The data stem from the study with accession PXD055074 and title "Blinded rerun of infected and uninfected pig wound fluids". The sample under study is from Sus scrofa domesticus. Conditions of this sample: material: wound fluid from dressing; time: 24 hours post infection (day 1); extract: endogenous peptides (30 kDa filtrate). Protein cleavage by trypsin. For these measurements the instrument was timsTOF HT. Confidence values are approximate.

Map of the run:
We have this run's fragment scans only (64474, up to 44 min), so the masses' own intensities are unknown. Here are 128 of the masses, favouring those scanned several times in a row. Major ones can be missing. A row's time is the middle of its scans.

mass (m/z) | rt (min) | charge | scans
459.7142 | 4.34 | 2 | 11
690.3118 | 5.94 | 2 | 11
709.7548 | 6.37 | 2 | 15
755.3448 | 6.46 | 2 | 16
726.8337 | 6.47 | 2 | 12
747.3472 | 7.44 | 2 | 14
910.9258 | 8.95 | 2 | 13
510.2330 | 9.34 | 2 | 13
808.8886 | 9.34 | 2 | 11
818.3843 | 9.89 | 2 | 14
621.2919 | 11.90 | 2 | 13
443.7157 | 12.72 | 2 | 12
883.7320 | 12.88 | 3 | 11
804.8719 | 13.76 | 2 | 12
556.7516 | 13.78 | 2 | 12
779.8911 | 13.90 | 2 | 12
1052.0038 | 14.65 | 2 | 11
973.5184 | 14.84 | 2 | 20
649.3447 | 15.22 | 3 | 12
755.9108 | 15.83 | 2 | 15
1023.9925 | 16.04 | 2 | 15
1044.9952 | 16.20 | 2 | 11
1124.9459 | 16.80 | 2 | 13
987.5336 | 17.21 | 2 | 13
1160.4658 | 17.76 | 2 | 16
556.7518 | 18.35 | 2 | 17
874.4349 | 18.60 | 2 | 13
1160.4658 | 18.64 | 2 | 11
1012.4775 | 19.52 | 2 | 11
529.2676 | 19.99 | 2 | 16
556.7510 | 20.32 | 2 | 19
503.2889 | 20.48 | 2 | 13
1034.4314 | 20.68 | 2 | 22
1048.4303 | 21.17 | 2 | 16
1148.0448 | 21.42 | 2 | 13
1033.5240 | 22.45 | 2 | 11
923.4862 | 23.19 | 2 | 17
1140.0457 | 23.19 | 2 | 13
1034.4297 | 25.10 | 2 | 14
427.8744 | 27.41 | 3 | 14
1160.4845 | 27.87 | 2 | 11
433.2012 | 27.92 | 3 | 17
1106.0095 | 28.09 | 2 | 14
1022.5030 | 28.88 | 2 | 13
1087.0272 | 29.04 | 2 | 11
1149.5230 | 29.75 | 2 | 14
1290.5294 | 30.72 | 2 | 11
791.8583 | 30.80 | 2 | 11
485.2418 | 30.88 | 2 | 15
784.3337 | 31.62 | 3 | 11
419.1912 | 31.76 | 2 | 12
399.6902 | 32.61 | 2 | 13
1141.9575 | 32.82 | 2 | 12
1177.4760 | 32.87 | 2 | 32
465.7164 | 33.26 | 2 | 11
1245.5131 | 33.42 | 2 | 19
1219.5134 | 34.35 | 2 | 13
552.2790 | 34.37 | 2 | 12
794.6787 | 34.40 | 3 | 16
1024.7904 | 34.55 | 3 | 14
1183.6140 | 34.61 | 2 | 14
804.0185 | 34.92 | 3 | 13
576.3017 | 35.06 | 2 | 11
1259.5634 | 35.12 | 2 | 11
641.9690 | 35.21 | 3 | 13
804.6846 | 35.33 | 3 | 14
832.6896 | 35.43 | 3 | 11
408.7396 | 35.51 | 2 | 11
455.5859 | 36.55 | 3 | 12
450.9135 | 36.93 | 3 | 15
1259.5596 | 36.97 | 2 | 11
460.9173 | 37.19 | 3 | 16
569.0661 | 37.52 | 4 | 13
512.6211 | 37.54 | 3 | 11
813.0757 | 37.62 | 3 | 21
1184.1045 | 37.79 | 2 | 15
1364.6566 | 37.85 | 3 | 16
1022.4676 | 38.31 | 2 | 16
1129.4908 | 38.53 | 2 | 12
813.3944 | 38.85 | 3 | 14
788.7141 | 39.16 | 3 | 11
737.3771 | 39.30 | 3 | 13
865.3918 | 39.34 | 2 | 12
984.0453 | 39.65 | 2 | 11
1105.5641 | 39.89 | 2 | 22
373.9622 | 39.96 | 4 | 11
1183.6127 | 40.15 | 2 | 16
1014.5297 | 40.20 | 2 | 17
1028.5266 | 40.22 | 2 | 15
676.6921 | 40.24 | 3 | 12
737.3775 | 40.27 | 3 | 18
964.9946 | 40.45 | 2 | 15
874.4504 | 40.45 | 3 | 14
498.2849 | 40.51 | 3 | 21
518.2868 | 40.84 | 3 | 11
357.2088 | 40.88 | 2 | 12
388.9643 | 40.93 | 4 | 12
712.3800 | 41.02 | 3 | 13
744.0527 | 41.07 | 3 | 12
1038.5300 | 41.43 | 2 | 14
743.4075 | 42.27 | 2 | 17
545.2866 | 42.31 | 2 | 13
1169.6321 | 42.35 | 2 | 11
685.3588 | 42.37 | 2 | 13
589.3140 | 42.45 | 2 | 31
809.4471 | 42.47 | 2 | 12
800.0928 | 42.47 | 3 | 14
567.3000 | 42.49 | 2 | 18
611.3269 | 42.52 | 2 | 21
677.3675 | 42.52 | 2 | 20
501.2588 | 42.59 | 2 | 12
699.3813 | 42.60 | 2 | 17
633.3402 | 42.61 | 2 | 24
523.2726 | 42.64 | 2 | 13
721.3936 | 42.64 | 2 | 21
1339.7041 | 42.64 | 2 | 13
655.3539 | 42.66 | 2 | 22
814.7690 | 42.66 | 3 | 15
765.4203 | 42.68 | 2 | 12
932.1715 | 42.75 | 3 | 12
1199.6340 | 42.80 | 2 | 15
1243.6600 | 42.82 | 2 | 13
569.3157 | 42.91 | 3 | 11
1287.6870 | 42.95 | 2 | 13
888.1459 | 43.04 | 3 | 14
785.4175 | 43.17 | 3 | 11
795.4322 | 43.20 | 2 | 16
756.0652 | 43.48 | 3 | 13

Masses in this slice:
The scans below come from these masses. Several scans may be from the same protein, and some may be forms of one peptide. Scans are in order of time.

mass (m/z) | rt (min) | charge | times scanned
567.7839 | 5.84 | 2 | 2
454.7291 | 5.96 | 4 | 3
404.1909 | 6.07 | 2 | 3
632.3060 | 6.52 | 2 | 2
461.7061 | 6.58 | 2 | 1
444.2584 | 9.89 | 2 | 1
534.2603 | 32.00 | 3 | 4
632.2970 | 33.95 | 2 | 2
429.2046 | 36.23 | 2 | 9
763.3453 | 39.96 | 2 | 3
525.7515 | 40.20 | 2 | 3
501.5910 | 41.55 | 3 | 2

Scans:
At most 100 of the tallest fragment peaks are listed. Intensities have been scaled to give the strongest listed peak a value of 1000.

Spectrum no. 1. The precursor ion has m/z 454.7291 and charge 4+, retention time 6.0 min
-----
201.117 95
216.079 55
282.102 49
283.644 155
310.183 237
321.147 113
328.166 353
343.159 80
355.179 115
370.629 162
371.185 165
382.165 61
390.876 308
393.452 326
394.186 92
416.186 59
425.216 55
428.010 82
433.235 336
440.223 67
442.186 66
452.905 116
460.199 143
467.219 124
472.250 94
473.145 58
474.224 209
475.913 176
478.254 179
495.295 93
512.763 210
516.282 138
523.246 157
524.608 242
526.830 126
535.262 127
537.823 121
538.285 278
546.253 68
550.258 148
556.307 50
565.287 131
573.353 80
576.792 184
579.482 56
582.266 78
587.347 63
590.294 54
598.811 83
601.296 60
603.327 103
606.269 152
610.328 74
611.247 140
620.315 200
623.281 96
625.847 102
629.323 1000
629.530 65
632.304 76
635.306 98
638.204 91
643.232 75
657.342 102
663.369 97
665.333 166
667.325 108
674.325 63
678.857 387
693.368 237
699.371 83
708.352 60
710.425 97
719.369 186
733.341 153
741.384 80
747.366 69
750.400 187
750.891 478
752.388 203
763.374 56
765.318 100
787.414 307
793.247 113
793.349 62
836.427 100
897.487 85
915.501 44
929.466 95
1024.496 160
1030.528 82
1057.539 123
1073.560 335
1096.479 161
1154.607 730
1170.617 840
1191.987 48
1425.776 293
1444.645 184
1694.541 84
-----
Candidate peptides:
- EVSGSVSPGTKSEVHTSK 90%
From: Fibrinogen alpha chain (A0A8D1JIP8)
Labelled peaks: 343.159 [int SPGT], 390.876 [y(11)^3], 425.216 [int VHTS], 442.186 [b(5)-18], 452.905 [y(13)^3], 460.199 [b(5)], 472.250 [y(4)], 550.258 [b(12)-17^2], 620.315 [y(12)-18^2], 629.323 [y(12)^2], 678.857 [y(13)^2], 750.891 [y(15)^2], 897.487 [y(8)-18], 915.501 [y(8)], 1073.560 [y(10)], 1170.617 [y(11)]

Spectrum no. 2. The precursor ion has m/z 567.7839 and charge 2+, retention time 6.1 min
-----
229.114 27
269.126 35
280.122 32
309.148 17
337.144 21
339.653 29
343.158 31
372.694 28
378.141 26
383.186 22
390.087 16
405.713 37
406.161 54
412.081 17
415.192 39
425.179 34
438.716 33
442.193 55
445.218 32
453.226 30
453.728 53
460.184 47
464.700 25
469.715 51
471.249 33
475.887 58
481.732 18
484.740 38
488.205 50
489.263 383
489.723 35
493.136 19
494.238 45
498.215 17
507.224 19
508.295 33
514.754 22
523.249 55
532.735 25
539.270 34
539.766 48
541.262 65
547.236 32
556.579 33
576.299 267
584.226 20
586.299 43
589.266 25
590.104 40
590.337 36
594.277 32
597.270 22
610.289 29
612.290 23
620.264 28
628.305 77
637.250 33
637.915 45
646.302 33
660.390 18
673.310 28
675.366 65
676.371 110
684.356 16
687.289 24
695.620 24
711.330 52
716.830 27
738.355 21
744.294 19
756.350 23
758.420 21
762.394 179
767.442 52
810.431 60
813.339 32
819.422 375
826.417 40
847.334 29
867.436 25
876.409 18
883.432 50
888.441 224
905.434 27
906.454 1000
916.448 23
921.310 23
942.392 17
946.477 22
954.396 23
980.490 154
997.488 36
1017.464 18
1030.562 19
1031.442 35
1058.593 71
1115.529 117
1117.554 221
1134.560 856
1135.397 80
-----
Candidate peptides:
- EVSGSVSPGTKS 99%
From: Fibrinogen alpha chain (A0A8D1JIP8)
Labelled peaks: 229.114 [b(2)], 343.158 [int SPGT], 372.694 [y(8)-18^2], 442.193 [b(5)-18], 445.218 [y(10)-17^2], 453.728 [y(10)^2], 471.249 [y(5)-18], 489.263 [y(5)], 541.262 [b(6)-18], 576.299 [y(6)], 628.305 [b(7)-18], 646.302 [b(7)], 675.366 [y(7)], 762.394 [y(8)], 819.422 [y(9)], 883.432 [b(10)-18], 888.441 [y(10)-18], 906.454 [y(10)], 1134.560 [parent]

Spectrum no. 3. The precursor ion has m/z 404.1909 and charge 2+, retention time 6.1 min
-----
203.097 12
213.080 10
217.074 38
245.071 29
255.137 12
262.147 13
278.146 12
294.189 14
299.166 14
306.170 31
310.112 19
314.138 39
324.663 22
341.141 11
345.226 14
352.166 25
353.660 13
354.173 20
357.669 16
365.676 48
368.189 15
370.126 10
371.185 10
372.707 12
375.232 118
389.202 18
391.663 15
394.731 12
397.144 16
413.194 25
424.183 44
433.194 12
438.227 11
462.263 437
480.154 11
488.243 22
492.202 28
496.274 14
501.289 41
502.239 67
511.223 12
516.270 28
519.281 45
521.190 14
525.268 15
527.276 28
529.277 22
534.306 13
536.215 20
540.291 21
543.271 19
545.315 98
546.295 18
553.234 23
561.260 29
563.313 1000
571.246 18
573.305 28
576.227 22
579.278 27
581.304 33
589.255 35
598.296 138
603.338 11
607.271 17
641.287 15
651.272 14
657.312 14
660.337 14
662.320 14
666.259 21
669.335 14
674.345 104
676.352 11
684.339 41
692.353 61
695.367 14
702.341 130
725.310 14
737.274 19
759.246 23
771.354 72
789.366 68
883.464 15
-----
Candidate peptides:
- DETSLSR 98%
From: Fibrinogen alpha chain (A0A8D1JIP8)
Labelled peaks: 245.071 [b(2)], 262.147 [y(2)], 375.232 [y(3)], 389.202 [int TSLS], 462.263 [y(4)], 563.313 [y(5)], 674.345 [y(6)-18], 692.353 [y(6)]

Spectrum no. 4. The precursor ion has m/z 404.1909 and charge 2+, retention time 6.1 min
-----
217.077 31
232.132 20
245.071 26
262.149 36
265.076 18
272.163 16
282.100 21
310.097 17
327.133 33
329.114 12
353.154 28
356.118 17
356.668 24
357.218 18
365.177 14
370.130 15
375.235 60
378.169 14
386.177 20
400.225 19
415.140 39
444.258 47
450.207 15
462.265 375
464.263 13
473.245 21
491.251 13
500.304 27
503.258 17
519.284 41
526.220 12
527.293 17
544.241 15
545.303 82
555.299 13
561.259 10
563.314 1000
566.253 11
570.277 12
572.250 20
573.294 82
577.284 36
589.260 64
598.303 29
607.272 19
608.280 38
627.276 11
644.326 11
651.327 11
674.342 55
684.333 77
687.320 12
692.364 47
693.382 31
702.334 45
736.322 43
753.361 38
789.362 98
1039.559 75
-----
Same precursor as scan 3 and at about the same time. Recurring here: that scan's y(2), y(3), y(4), y(5) and y(6).
Candidate peptides:
- DETSLSR 99%
From: Fibrinogen alpha chain (A0A8D1JIP8)
Labelled peaks: 262.149 [y(2)], 357.218 [y(3)-18], 375.235 [y(3)], 415.140 [b(4)-18], 444.258 [y(4)-18], 462.265 [y(4)], 545.303 [y(5)-18], 563.314 [y(5)], 674.342 [y(6)-18], 692.364 [y(6)]

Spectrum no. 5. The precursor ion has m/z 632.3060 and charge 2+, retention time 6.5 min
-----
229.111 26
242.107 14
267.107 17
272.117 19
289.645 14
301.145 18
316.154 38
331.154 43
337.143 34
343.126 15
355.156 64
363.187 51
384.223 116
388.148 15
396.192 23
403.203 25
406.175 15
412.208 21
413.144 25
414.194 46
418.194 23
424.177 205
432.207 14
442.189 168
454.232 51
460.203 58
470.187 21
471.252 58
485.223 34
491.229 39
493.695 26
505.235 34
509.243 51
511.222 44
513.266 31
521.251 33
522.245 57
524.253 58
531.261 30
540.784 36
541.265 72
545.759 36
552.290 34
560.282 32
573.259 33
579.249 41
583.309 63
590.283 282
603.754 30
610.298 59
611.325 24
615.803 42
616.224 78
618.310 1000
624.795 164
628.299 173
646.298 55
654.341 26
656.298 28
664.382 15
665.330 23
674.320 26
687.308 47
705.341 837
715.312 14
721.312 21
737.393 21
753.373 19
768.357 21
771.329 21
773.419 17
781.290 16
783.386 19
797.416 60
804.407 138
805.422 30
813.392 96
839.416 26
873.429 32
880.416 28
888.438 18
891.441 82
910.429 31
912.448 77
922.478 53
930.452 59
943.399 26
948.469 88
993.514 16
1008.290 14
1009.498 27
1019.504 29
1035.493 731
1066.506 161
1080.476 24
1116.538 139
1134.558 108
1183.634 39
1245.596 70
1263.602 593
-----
Against scan 2, this peptide measures about 129.04 Da heavier. Shared peaks include that scan's b(7). Shifted by that mass: that scan's y(5) to 618.310 (y(6) here), y(6) to 705.341 (y(7) here), y(7) to 804.407 (y(8) here), y(8) to 891.441 (y(9) here), y(9) to 948.469 (y(10) here).
Candidate peptides:
- EVSGSVSPGTKSE 99%
From: Fibrinogen alpha chain (A0A8D1JIP8)
Labelled peaks: 301.145 [y(6)-17^2], 316.154 [b(3)], 355.156 [b(4)-18], 363.187 [y(3)], 384.223 [int PGTK], 432.207 [a(5)], 442.189 [b(5)-18], 460.203 [b(5)], 471.252 [int PGTKS], 509.243 [y(11)-18^2], 521.251 [y(5)], 541.265 [b(6)-18], 618.310 [y(6)], 628.299 [b(7)-18], 646.298 [b(7)], 705.341 [y(7)], 804.407 [y(8)], 873.429 [y(9)-18], 891.441 [y(9)], 930.452 [y(10)-18], 948.469 [y(10)], 1035.493 [y(11)], 1116.538 [b(12)], 1134.558 [y(12)], 1263.602 [parent]

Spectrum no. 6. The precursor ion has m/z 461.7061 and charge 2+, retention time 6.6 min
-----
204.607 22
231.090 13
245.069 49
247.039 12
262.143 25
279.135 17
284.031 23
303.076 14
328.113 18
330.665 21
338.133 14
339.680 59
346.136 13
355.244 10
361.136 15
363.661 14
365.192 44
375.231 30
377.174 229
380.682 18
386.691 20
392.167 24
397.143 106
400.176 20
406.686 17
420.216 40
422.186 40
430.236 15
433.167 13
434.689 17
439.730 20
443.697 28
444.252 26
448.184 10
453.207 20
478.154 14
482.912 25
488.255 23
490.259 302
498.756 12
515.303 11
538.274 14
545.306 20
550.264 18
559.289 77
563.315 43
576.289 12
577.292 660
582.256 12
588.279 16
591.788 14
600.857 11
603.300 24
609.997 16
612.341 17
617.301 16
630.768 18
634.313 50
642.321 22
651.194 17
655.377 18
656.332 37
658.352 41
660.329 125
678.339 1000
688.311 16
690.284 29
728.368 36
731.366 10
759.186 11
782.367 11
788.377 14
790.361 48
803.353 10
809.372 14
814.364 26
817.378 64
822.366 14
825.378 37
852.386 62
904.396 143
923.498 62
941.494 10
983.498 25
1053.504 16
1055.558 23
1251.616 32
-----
Compared with scan 3, the neutral mass is about 115.03 Da heavier. Shifted by that mass: scan 3's y(2) to 377.174 (y(3) here), y(3) to 490.259 (y(4) here), y(4) to 577.292 (y(5) here), y(5) to 678.339 (y(6) here).
Candidate peptides:
- DETSLSRD 99%
From: Fibrinogen alpha chain (A0A8D1JIP8)
Labelled peaks: 328.113 [b(3)-18], 330.665 [y(6)-18^2], 377.174 [y(3)], 444.252 [int SLSR], 490.259 [y(4)], 559.289 [y(5)-18], 577.292 [y(5)], 660.329 [y(6)-18], 678.339 [y(6)], 790.361 [y(7)-17]

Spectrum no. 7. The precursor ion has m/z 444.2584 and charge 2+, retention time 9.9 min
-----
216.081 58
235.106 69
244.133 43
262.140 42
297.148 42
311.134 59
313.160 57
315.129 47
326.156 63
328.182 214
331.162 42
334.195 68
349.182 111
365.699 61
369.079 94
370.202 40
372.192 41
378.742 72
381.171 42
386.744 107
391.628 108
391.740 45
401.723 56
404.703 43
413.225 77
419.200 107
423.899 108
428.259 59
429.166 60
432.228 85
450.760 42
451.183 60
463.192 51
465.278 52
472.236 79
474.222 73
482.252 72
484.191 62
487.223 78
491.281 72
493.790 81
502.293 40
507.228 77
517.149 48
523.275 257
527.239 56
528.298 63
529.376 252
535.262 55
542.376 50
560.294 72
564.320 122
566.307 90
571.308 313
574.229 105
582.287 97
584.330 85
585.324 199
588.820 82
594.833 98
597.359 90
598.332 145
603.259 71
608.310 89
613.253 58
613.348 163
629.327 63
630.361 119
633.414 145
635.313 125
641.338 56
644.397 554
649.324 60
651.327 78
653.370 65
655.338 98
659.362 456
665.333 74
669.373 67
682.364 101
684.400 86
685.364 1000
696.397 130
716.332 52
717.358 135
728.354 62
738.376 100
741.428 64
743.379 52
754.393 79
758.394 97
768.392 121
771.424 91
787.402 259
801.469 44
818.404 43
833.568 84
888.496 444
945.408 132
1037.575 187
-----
Candidate peptides:
- DKDIVIGK 85%
From: Fibrinogen alpha chain (A0A8D1JIP8)
Labelled peaks: 244.133 [b(2)], 331.162 [a(3)], 386.744 [y(7)^2], 472.236 [b(4)], 529.376 [y(5)], 571.308 [b(5)], 644.397 [y(6)], 684.400 [b(6)], 741.428 [b(7)]

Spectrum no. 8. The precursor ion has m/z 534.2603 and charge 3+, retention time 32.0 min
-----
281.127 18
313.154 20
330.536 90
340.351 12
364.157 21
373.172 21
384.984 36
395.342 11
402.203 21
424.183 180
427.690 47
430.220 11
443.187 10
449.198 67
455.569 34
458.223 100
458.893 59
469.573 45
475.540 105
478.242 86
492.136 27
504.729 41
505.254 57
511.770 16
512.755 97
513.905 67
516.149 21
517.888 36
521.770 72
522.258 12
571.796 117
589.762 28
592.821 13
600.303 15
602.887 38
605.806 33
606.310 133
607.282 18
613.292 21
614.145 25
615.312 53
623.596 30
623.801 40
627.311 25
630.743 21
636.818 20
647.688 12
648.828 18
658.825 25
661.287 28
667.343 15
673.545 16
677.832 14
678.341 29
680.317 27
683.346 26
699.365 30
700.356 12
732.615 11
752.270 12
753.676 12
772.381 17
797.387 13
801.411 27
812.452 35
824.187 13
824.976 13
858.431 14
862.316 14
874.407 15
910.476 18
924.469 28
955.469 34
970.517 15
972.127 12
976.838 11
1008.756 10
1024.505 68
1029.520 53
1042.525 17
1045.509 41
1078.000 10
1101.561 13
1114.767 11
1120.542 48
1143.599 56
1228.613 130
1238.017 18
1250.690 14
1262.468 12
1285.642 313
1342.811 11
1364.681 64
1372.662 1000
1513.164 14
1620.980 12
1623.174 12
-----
Relative to scan 1, the neutral mass is about 215.13 Da lighter. Shifted by that mass, divided by the ion's charge: scan 1's y(8) to 700.356 (y(6) here), y(10) to 858.431 (y(8) here), y(11) to 955.469 (y(9) here), y(12)^2 to 521.770 (y(10)^2 here).
Candidate peptides:
- EVSGSVSPGTKSEVHT 99%
From: Fibrinogen alpha chain (A0A8D1JIP8)
Labelled peaks: 373.172 [b(4)], 478.242 [y(9)^2], 512.755 [y(10)-18^2], 521.770 [y(10)^2], 605.806 [y(12)-18^2], 606.310 [y(12)-17^2], 677.832 [y(14)-18^2], 683.346 [y(6)-17], 700.356 [y(6)], 801.411 [y(7)], 858.431 [y(8)], 955.469 [y(9)], 1024.505 [y(10)-18], 1029.520 [b(11)], 1042.525 [y(10)], 1228.613 [y(12)], 1285.642 [y(13)], 1372.662 [y(14)]

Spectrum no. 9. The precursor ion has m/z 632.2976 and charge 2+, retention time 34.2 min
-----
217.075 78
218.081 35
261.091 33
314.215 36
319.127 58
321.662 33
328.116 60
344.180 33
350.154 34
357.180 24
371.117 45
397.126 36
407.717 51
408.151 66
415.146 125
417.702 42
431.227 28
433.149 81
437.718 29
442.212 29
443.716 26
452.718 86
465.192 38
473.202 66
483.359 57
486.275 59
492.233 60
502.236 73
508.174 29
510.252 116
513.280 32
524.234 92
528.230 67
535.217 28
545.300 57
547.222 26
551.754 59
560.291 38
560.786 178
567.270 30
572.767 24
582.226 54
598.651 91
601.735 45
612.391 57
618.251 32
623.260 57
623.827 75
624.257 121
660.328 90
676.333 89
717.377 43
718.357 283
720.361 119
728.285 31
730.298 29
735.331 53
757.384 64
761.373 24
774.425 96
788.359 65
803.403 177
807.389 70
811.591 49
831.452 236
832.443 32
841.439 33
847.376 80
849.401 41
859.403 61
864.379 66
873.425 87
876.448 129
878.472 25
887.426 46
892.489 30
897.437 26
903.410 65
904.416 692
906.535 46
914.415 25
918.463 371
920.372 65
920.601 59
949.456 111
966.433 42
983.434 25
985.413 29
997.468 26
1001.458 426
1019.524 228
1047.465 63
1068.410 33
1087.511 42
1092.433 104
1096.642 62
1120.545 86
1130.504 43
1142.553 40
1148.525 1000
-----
Relative to scan 6, this peptide measures about 341.18 Da heavier. Shifted by that mass: that scan's y(3) to 718.357 (y(6) here), y(4) to 831.452 (y(7) here), y(5) to 918.463 (y(8) here), y(6) to 1019.524 (y(9) here).
Candidate peptides:
- DETSLSRDPFP 99%
From: Fibrinogen alpha chain (A0A8D1JIP8)
Labelled peaks: 328.116 [b(3)-18], 415.146 [b(4)-18], 433.149 [b(4)], 492.233 [b(9)-18^2], 510.252 [y(9)^2], 528.230 [b(5)-18], 718.357 [y(6)], 831.452 [y(7)], 904.416 [b(8)], 918.463 [y(8)], 983.434 [b(9)-18], 1001.458 [b(9)], 1019.524 [y(9)], 1130.504 [b(10)-18], 1148.525 [b(10)]

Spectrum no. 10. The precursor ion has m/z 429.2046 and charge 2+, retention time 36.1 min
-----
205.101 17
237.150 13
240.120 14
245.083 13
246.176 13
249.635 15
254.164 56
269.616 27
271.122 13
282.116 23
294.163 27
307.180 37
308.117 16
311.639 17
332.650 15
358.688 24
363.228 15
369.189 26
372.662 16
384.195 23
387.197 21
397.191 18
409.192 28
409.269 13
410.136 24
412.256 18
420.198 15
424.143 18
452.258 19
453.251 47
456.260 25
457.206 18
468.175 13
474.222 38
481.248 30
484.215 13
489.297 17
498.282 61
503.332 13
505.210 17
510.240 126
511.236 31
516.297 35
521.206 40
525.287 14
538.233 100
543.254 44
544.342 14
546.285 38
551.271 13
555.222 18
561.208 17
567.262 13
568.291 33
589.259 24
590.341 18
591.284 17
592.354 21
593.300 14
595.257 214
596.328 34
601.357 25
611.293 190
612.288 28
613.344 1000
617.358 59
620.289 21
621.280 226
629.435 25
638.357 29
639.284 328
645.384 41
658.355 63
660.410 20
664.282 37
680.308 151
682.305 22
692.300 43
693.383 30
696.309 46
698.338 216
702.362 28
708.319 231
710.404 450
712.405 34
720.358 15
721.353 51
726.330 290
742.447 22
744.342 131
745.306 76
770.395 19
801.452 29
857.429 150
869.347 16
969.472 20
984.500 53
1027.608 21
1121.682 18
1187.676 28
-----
Candidate peptides:
- HRDETSL 98%
From: Fibrinogen alpha chain (A0A8D1JIP8)
Labelled peaks: 294.163 [b(2)], 409.192 [b(3)], 420.198 [parent-18^2], 510.240 [a(4)], 521.206 [b(4)-17], 538.233 [b(4)], 621.280 [b(5)-18], 639.284 [b(5)], 708.319 [b(6)-18], 720.358 [y(6)], 726.330 [b(6)]

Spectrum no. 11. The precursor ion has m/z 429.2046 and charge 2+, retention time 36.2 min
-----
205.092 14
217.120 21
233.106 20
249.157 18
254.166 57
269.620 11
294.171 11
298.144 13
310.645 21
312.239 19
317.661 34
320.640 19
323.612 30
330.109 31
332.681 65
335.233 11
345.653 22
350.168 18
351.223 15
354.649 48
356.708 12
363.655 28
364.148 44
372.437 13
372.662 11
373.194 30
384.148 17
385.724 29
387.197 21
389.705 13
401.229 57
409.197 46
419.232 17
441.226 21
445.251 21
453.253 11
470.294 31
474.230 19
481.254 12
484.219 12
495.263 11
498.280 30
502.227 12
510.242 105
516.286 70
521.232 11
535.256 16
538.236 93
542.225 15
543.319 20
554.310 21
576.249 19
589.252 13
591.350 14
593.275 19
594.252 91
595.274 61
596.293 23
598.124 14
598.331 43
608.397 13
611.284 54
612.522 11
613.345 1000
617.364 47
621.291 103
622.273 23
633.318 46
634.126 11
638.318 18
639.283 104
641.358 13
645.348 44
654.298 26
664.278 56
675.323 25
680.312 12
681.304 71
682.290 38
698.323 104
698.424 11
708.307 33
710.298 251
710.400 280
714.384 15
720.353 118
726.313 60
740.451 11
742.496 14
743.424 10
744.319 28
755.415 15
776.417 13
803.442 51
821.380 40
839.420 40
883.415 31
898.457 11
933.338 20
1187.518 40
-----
Same precursor as scan 10 and at about the same time. Shared peaks include that scan's b(2), b(3), b(4), b(5), b(6) and y(6).
Candidate peptides:
- HRDETSL 80%
From: Fibrinogen alpha chain (A0A8D1JIP8), if the peptide is right
Labelled peaks: 269.620 [b(4)^2], 294.171 [b(2)], 363.655 [b(6)^2], 409.197 [b(3)], 510.242 [a(4)], 538.236 [b(4)], 611.284 [a(5)], 639.283 [b(5)], 698.323 [a(6)], 708.307 [b(6)-18], 720.353 [y(6)], 726.313 [b(6)]

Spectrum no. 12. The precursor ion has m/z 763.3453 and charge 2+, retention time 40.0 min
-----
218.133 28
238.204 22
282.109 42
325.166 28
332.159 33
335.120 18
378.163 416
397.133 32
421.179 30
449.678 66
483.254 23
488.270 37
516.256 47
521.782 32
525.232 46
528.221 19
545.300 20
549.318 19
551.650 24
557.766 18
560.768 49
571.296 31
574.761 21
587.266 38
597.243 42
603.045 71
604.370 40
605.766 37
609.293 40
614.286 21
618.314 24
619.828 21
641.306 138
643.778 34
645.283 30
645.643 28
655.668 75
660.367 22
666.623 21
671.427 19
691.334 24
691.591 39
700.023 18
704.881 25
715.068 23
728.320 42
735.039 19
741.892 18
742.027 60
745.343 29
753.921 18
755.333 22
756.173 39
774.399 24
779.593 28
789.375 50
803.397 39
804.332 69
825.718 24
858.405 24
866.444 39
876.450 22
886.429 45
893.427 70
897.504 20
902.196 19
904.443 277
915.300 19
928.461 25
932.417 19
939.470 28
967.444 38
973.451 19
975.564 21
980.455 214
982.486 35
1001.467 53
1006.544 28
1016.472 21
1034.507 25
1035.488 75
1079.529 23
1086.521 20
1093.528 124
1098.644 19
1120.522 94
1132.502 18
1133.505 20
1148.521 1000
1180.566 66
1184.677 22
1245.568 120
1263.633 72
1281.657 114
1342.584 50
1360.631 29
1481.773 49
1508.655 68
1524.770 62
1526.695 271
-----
Compared with scan 9, this peptide measures about 262.10 Da heavier. Shared peaks include that scan's b(9) and b(10). Shifted by that mass, divided by the ion's charge: that scan's y(6) to 980.455 (y(8) here), y(7) to 1093.528 (y(9) here), y(8) to 1180.566 (y(10) here), y(9)^2 to 641.306 (y(11)^2 here).
Candidate peptides:
- DETSLSRDPFPDF 98%
From: Fibrinogen alpha chain (A0A8D1JIP8)
Labelled peaks: 378.163 [y(3)], 516.256 [int RDPF], 525.232 [y(4)], 528.221 [b(5)-18], 574.761 [b(10)^2], 614.286 [b(11)-18^2], 641.306 [y(11)^2], 789.375 [b(7)], 893.427 [y(7)], 973.451 [a(9)], 980.455 [y(8)], 1001.467 [b(9)], 1093.528 [y(9)], 1120.522 [a(10)], 1148.521 [b(10)], 1180.566 [y(10)], 1245.568 [b(11)], 1342.584 [b(12)-18]

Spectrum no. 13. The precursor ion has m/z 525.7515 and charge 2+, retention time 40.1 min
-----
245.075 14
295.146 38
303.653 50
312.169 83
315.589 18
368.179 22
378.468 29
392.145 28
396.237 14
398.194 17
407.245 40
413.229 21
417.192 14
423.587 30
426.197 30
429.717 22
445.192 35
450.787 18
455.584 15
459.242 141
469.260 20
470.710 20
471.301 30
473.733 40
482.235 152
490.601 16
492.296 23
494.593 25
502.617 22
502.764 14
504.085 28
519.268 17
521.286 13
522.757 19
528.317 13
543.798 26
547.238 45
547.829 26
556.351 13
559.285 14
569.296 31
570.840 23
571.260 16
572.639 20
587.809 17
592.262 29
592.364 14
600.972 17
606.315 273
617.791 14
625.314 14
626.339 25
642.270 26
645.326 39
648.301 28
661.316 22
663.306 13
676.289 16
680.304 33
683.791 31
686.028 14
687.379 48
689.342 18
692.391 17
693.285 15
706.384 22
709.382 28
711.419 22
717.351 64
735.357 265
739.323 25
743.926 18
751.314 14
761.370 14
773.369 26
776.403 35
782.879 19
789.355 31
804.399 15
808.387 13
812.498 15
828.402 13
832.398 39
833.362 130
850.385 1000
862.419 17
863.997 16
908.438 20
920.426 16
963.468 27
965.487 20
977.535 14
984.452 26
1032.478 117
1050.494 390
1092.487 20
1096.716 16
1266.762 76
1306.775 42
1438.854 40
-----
Candidate peptides:
- SLDEFFHR 99%
From: Fibrinogen alpha chain (A0A8D1JIP8)
Labelled peaks: 245.075 [int DE], 295.146 [y(2)-17], 368.179 [y(5)^2], 392.145 [int DEF], 445.192 [b(4)], 459.242 [y(3)], 482.235 [y(7)^2], 592.262 [b(5)], 606.315 [y(4)], 717.351 [y(5)-18], 735.357 [y(5)], 739.323 [b(6)], 833.362 [y(6)-17], 850.385 [y(6)], 963.468 [y(7)], 1050.494 [parent]

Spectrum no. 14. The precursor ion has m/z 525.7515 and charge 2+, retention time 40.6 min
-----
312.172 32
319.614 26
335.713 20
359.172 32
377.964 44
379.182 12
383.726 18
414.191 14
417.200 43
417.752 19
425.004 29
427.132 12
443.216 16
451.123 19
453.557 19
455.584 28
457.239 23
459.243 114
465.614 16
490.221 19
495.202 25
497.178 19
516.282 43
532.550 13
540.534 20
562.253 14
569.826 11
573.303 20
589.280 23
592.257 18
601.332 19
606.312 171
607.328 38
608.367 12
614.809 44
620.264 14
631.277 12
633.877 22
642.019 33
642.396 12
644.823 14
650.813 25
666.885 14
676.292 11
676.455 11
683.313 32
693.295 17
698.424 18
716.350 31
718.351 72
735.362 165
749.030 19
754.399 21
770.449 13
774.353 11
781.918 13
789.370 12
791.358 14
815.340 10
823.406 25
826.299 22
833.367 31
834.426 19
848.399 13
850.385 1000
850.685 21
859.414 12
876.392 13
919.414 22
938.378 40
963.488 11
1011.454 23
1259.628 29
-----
The same precursor as scan 13. Recurring here: that scan's b(5), y(3), y(4), y(5) and y(6).
Candidate peptides:
- SLDEFFHR 99%
From: Fibrinogen alpha chain (A0A8D1JIP8)
Labelled peaks: 312.172 [y(2)], 359.172 [y(5)-18^2], 459.243 [y(3)], 589.280 [y(4)-17], 592.257 [b(5)], 606.312 [y(4)], 735.362 [y(5)], 833.367 [y(6)-17], 850.385 [y(6)], 876.392 [b(7)]

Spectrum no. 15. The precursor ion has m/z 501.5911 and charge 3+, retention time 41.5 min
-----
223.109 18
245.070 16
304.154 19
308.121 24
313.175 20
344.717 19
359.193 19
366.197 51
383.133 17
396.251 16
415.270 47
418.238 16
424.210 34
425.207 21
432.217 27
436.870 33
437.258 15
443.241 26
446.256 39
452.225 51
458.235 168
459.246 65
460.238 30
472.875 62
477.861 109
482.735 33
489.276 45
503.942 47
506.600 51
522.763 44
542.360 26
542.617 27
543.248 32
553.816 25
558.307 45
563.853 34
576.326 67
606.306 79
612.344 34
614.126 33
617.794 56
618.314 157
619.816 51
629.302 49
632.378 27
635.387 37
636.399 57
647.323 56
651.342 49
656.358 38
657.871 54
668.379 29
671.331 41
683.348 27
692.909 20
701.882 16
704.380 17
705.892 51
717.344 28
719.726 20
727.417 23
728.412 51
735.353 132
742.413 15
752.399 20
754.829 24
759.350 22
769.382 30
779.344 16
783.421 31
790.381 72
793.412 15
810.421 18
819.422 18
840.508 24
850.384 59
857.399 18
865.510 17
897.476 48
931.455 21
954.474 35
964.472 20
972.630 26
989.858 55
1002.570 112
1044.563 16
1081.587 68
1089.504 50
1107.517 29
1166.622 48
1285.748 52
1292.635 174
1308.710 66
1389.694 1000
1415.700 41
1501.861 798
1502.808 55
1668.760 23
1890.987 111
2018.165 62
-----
Against scan 13, the neutral mass is about 452.26 Da heavier. Shared peaks include that scan's y(3), y(4), y(5) and y(6).
Candidate peptides:
- LPGKGSLDEFFHR 99%
From: Fibrinogen alpha chain (A0A8D1JIP8)
Labelled peaks: 459.246 [y(3)], 522.763 [b(10)^2], 606.306 [y(4)], 618.314 [y(10)^2], 635.387 [b(7)-18], 717.344 [y(5)-18], 735.353 [y(5)], 850.384 [y(6)], 897.476 [b(9)], 1089.504 [y(9)-18], 1107.517 [y(9)], 1292.635 [y(11)], 1389.694 [y(12)]

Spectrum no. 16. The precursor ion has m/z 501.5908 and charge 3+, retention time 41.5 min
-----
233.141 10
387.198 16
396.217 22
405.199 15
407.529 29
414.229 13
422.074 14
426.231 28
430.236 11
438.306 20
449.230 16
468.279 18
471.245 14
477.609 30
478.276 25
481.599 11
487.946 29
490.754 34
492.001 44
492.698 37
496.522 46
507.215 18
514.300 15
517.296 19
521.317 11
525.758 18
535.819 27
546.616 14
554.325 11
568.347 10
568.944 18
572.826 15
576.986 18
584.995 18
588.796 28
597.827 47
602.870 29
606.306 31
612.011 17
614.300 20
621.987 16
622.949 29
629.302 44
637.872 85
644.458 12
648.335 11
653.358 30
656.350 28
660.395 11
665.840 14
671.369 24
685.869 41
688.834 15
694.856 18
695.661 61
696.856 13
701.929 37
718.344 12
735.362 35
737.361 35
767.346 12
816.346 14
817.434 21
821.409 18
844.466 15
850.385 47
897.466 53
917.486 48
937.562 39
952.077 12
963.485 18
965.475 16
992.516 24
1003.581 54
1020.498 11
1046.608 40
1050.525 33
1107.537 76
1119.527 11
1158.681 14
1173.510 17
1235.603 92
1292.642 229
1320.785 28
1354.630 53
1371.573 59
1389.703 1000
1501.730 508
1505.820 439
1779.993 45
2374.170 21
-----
The same precursor as scan 15 and at about the same time. Shared peaks include scan 15's b(9), y(4), y(5), y(6), y(9), y(11) and y(12).
Candidate peptides:
- LPGKGSLDEFFHR 99%
From: Fibrinogen alpha chain (A0A8D1JIP8)
Labelled peaks: 449.230 [b(9)^2], 525.758 [y(8)^2], 606.306 [y(4)], 718.344 [y(5)-17], 735.362 [y(5)], 850.385 [y(6)], 897.466 [b(9)], 963.485 [y(7)], 1107.537 [y(9)], 1235.603 [y(10)], 1292.642 [y(11)], 1389.703 [y(12)]

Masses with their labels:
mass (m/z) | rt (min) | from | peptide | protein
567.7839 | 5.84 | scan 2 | EVSGSVSPGTKS | Fibrinogen alpha chain (A0A8D1JIP8)
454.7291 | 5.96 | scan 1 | EVSGSVSPGTKSEVHTSK | Fibrinogen alpha chain (A0A8D1JIP8)
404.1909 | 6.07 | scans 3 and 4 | DETSLSR | Fibrinogen alpha chain (A0A8D1JIP8)
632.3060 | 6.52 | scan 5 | EVSGSVSPGTKSE | Fibrinogen alpha chain (A0A8D1JIP8)
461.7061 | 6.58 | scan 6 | DETSLSRD | Fibrinogen alpha chain (A0A8D1JIP8)
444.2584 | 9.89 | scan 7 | DKDIVIGK | Fibrinogen alpha chain (A0A8D1JIP8)
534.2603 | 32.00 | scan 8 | EVSGSVSPGTKSEVHT | Fibrinogen alpha chain (A0A8D1JIP8)
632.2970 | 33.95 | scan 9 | DETSLSRDPFP | Fibrinogen alpha chain (A0A8D1JIP8)
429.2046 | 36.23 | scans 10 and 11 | HRDETSL | Fibrinogen alpha chain (A0A8D1JIP8)
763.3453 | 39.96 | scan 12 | DETSLSRDPFPDF | Fibrinogen alpha chain (A0A8D1JIP8)
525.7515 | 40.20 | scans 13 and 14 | SLDEFFHR | Fibrinogen alpha chain (A0A8D1JIP8)
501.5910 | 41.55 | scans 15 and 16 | LPGKGSLDEFFHR | Fibrinogen alpha chain (A0A8D1JIP8)

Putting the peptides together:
- Scans 1, 2, 3, 4, 5, 6, 7, 8, 9, 10, 12, 13, 14, 15 and 16: 12 peptides of Fibrinogen alpha chain (A0A8D1JIP8). These scans cover residues 480-497, 504-511 and 567-594 of its 923 residues. Scan 11 may belong here too.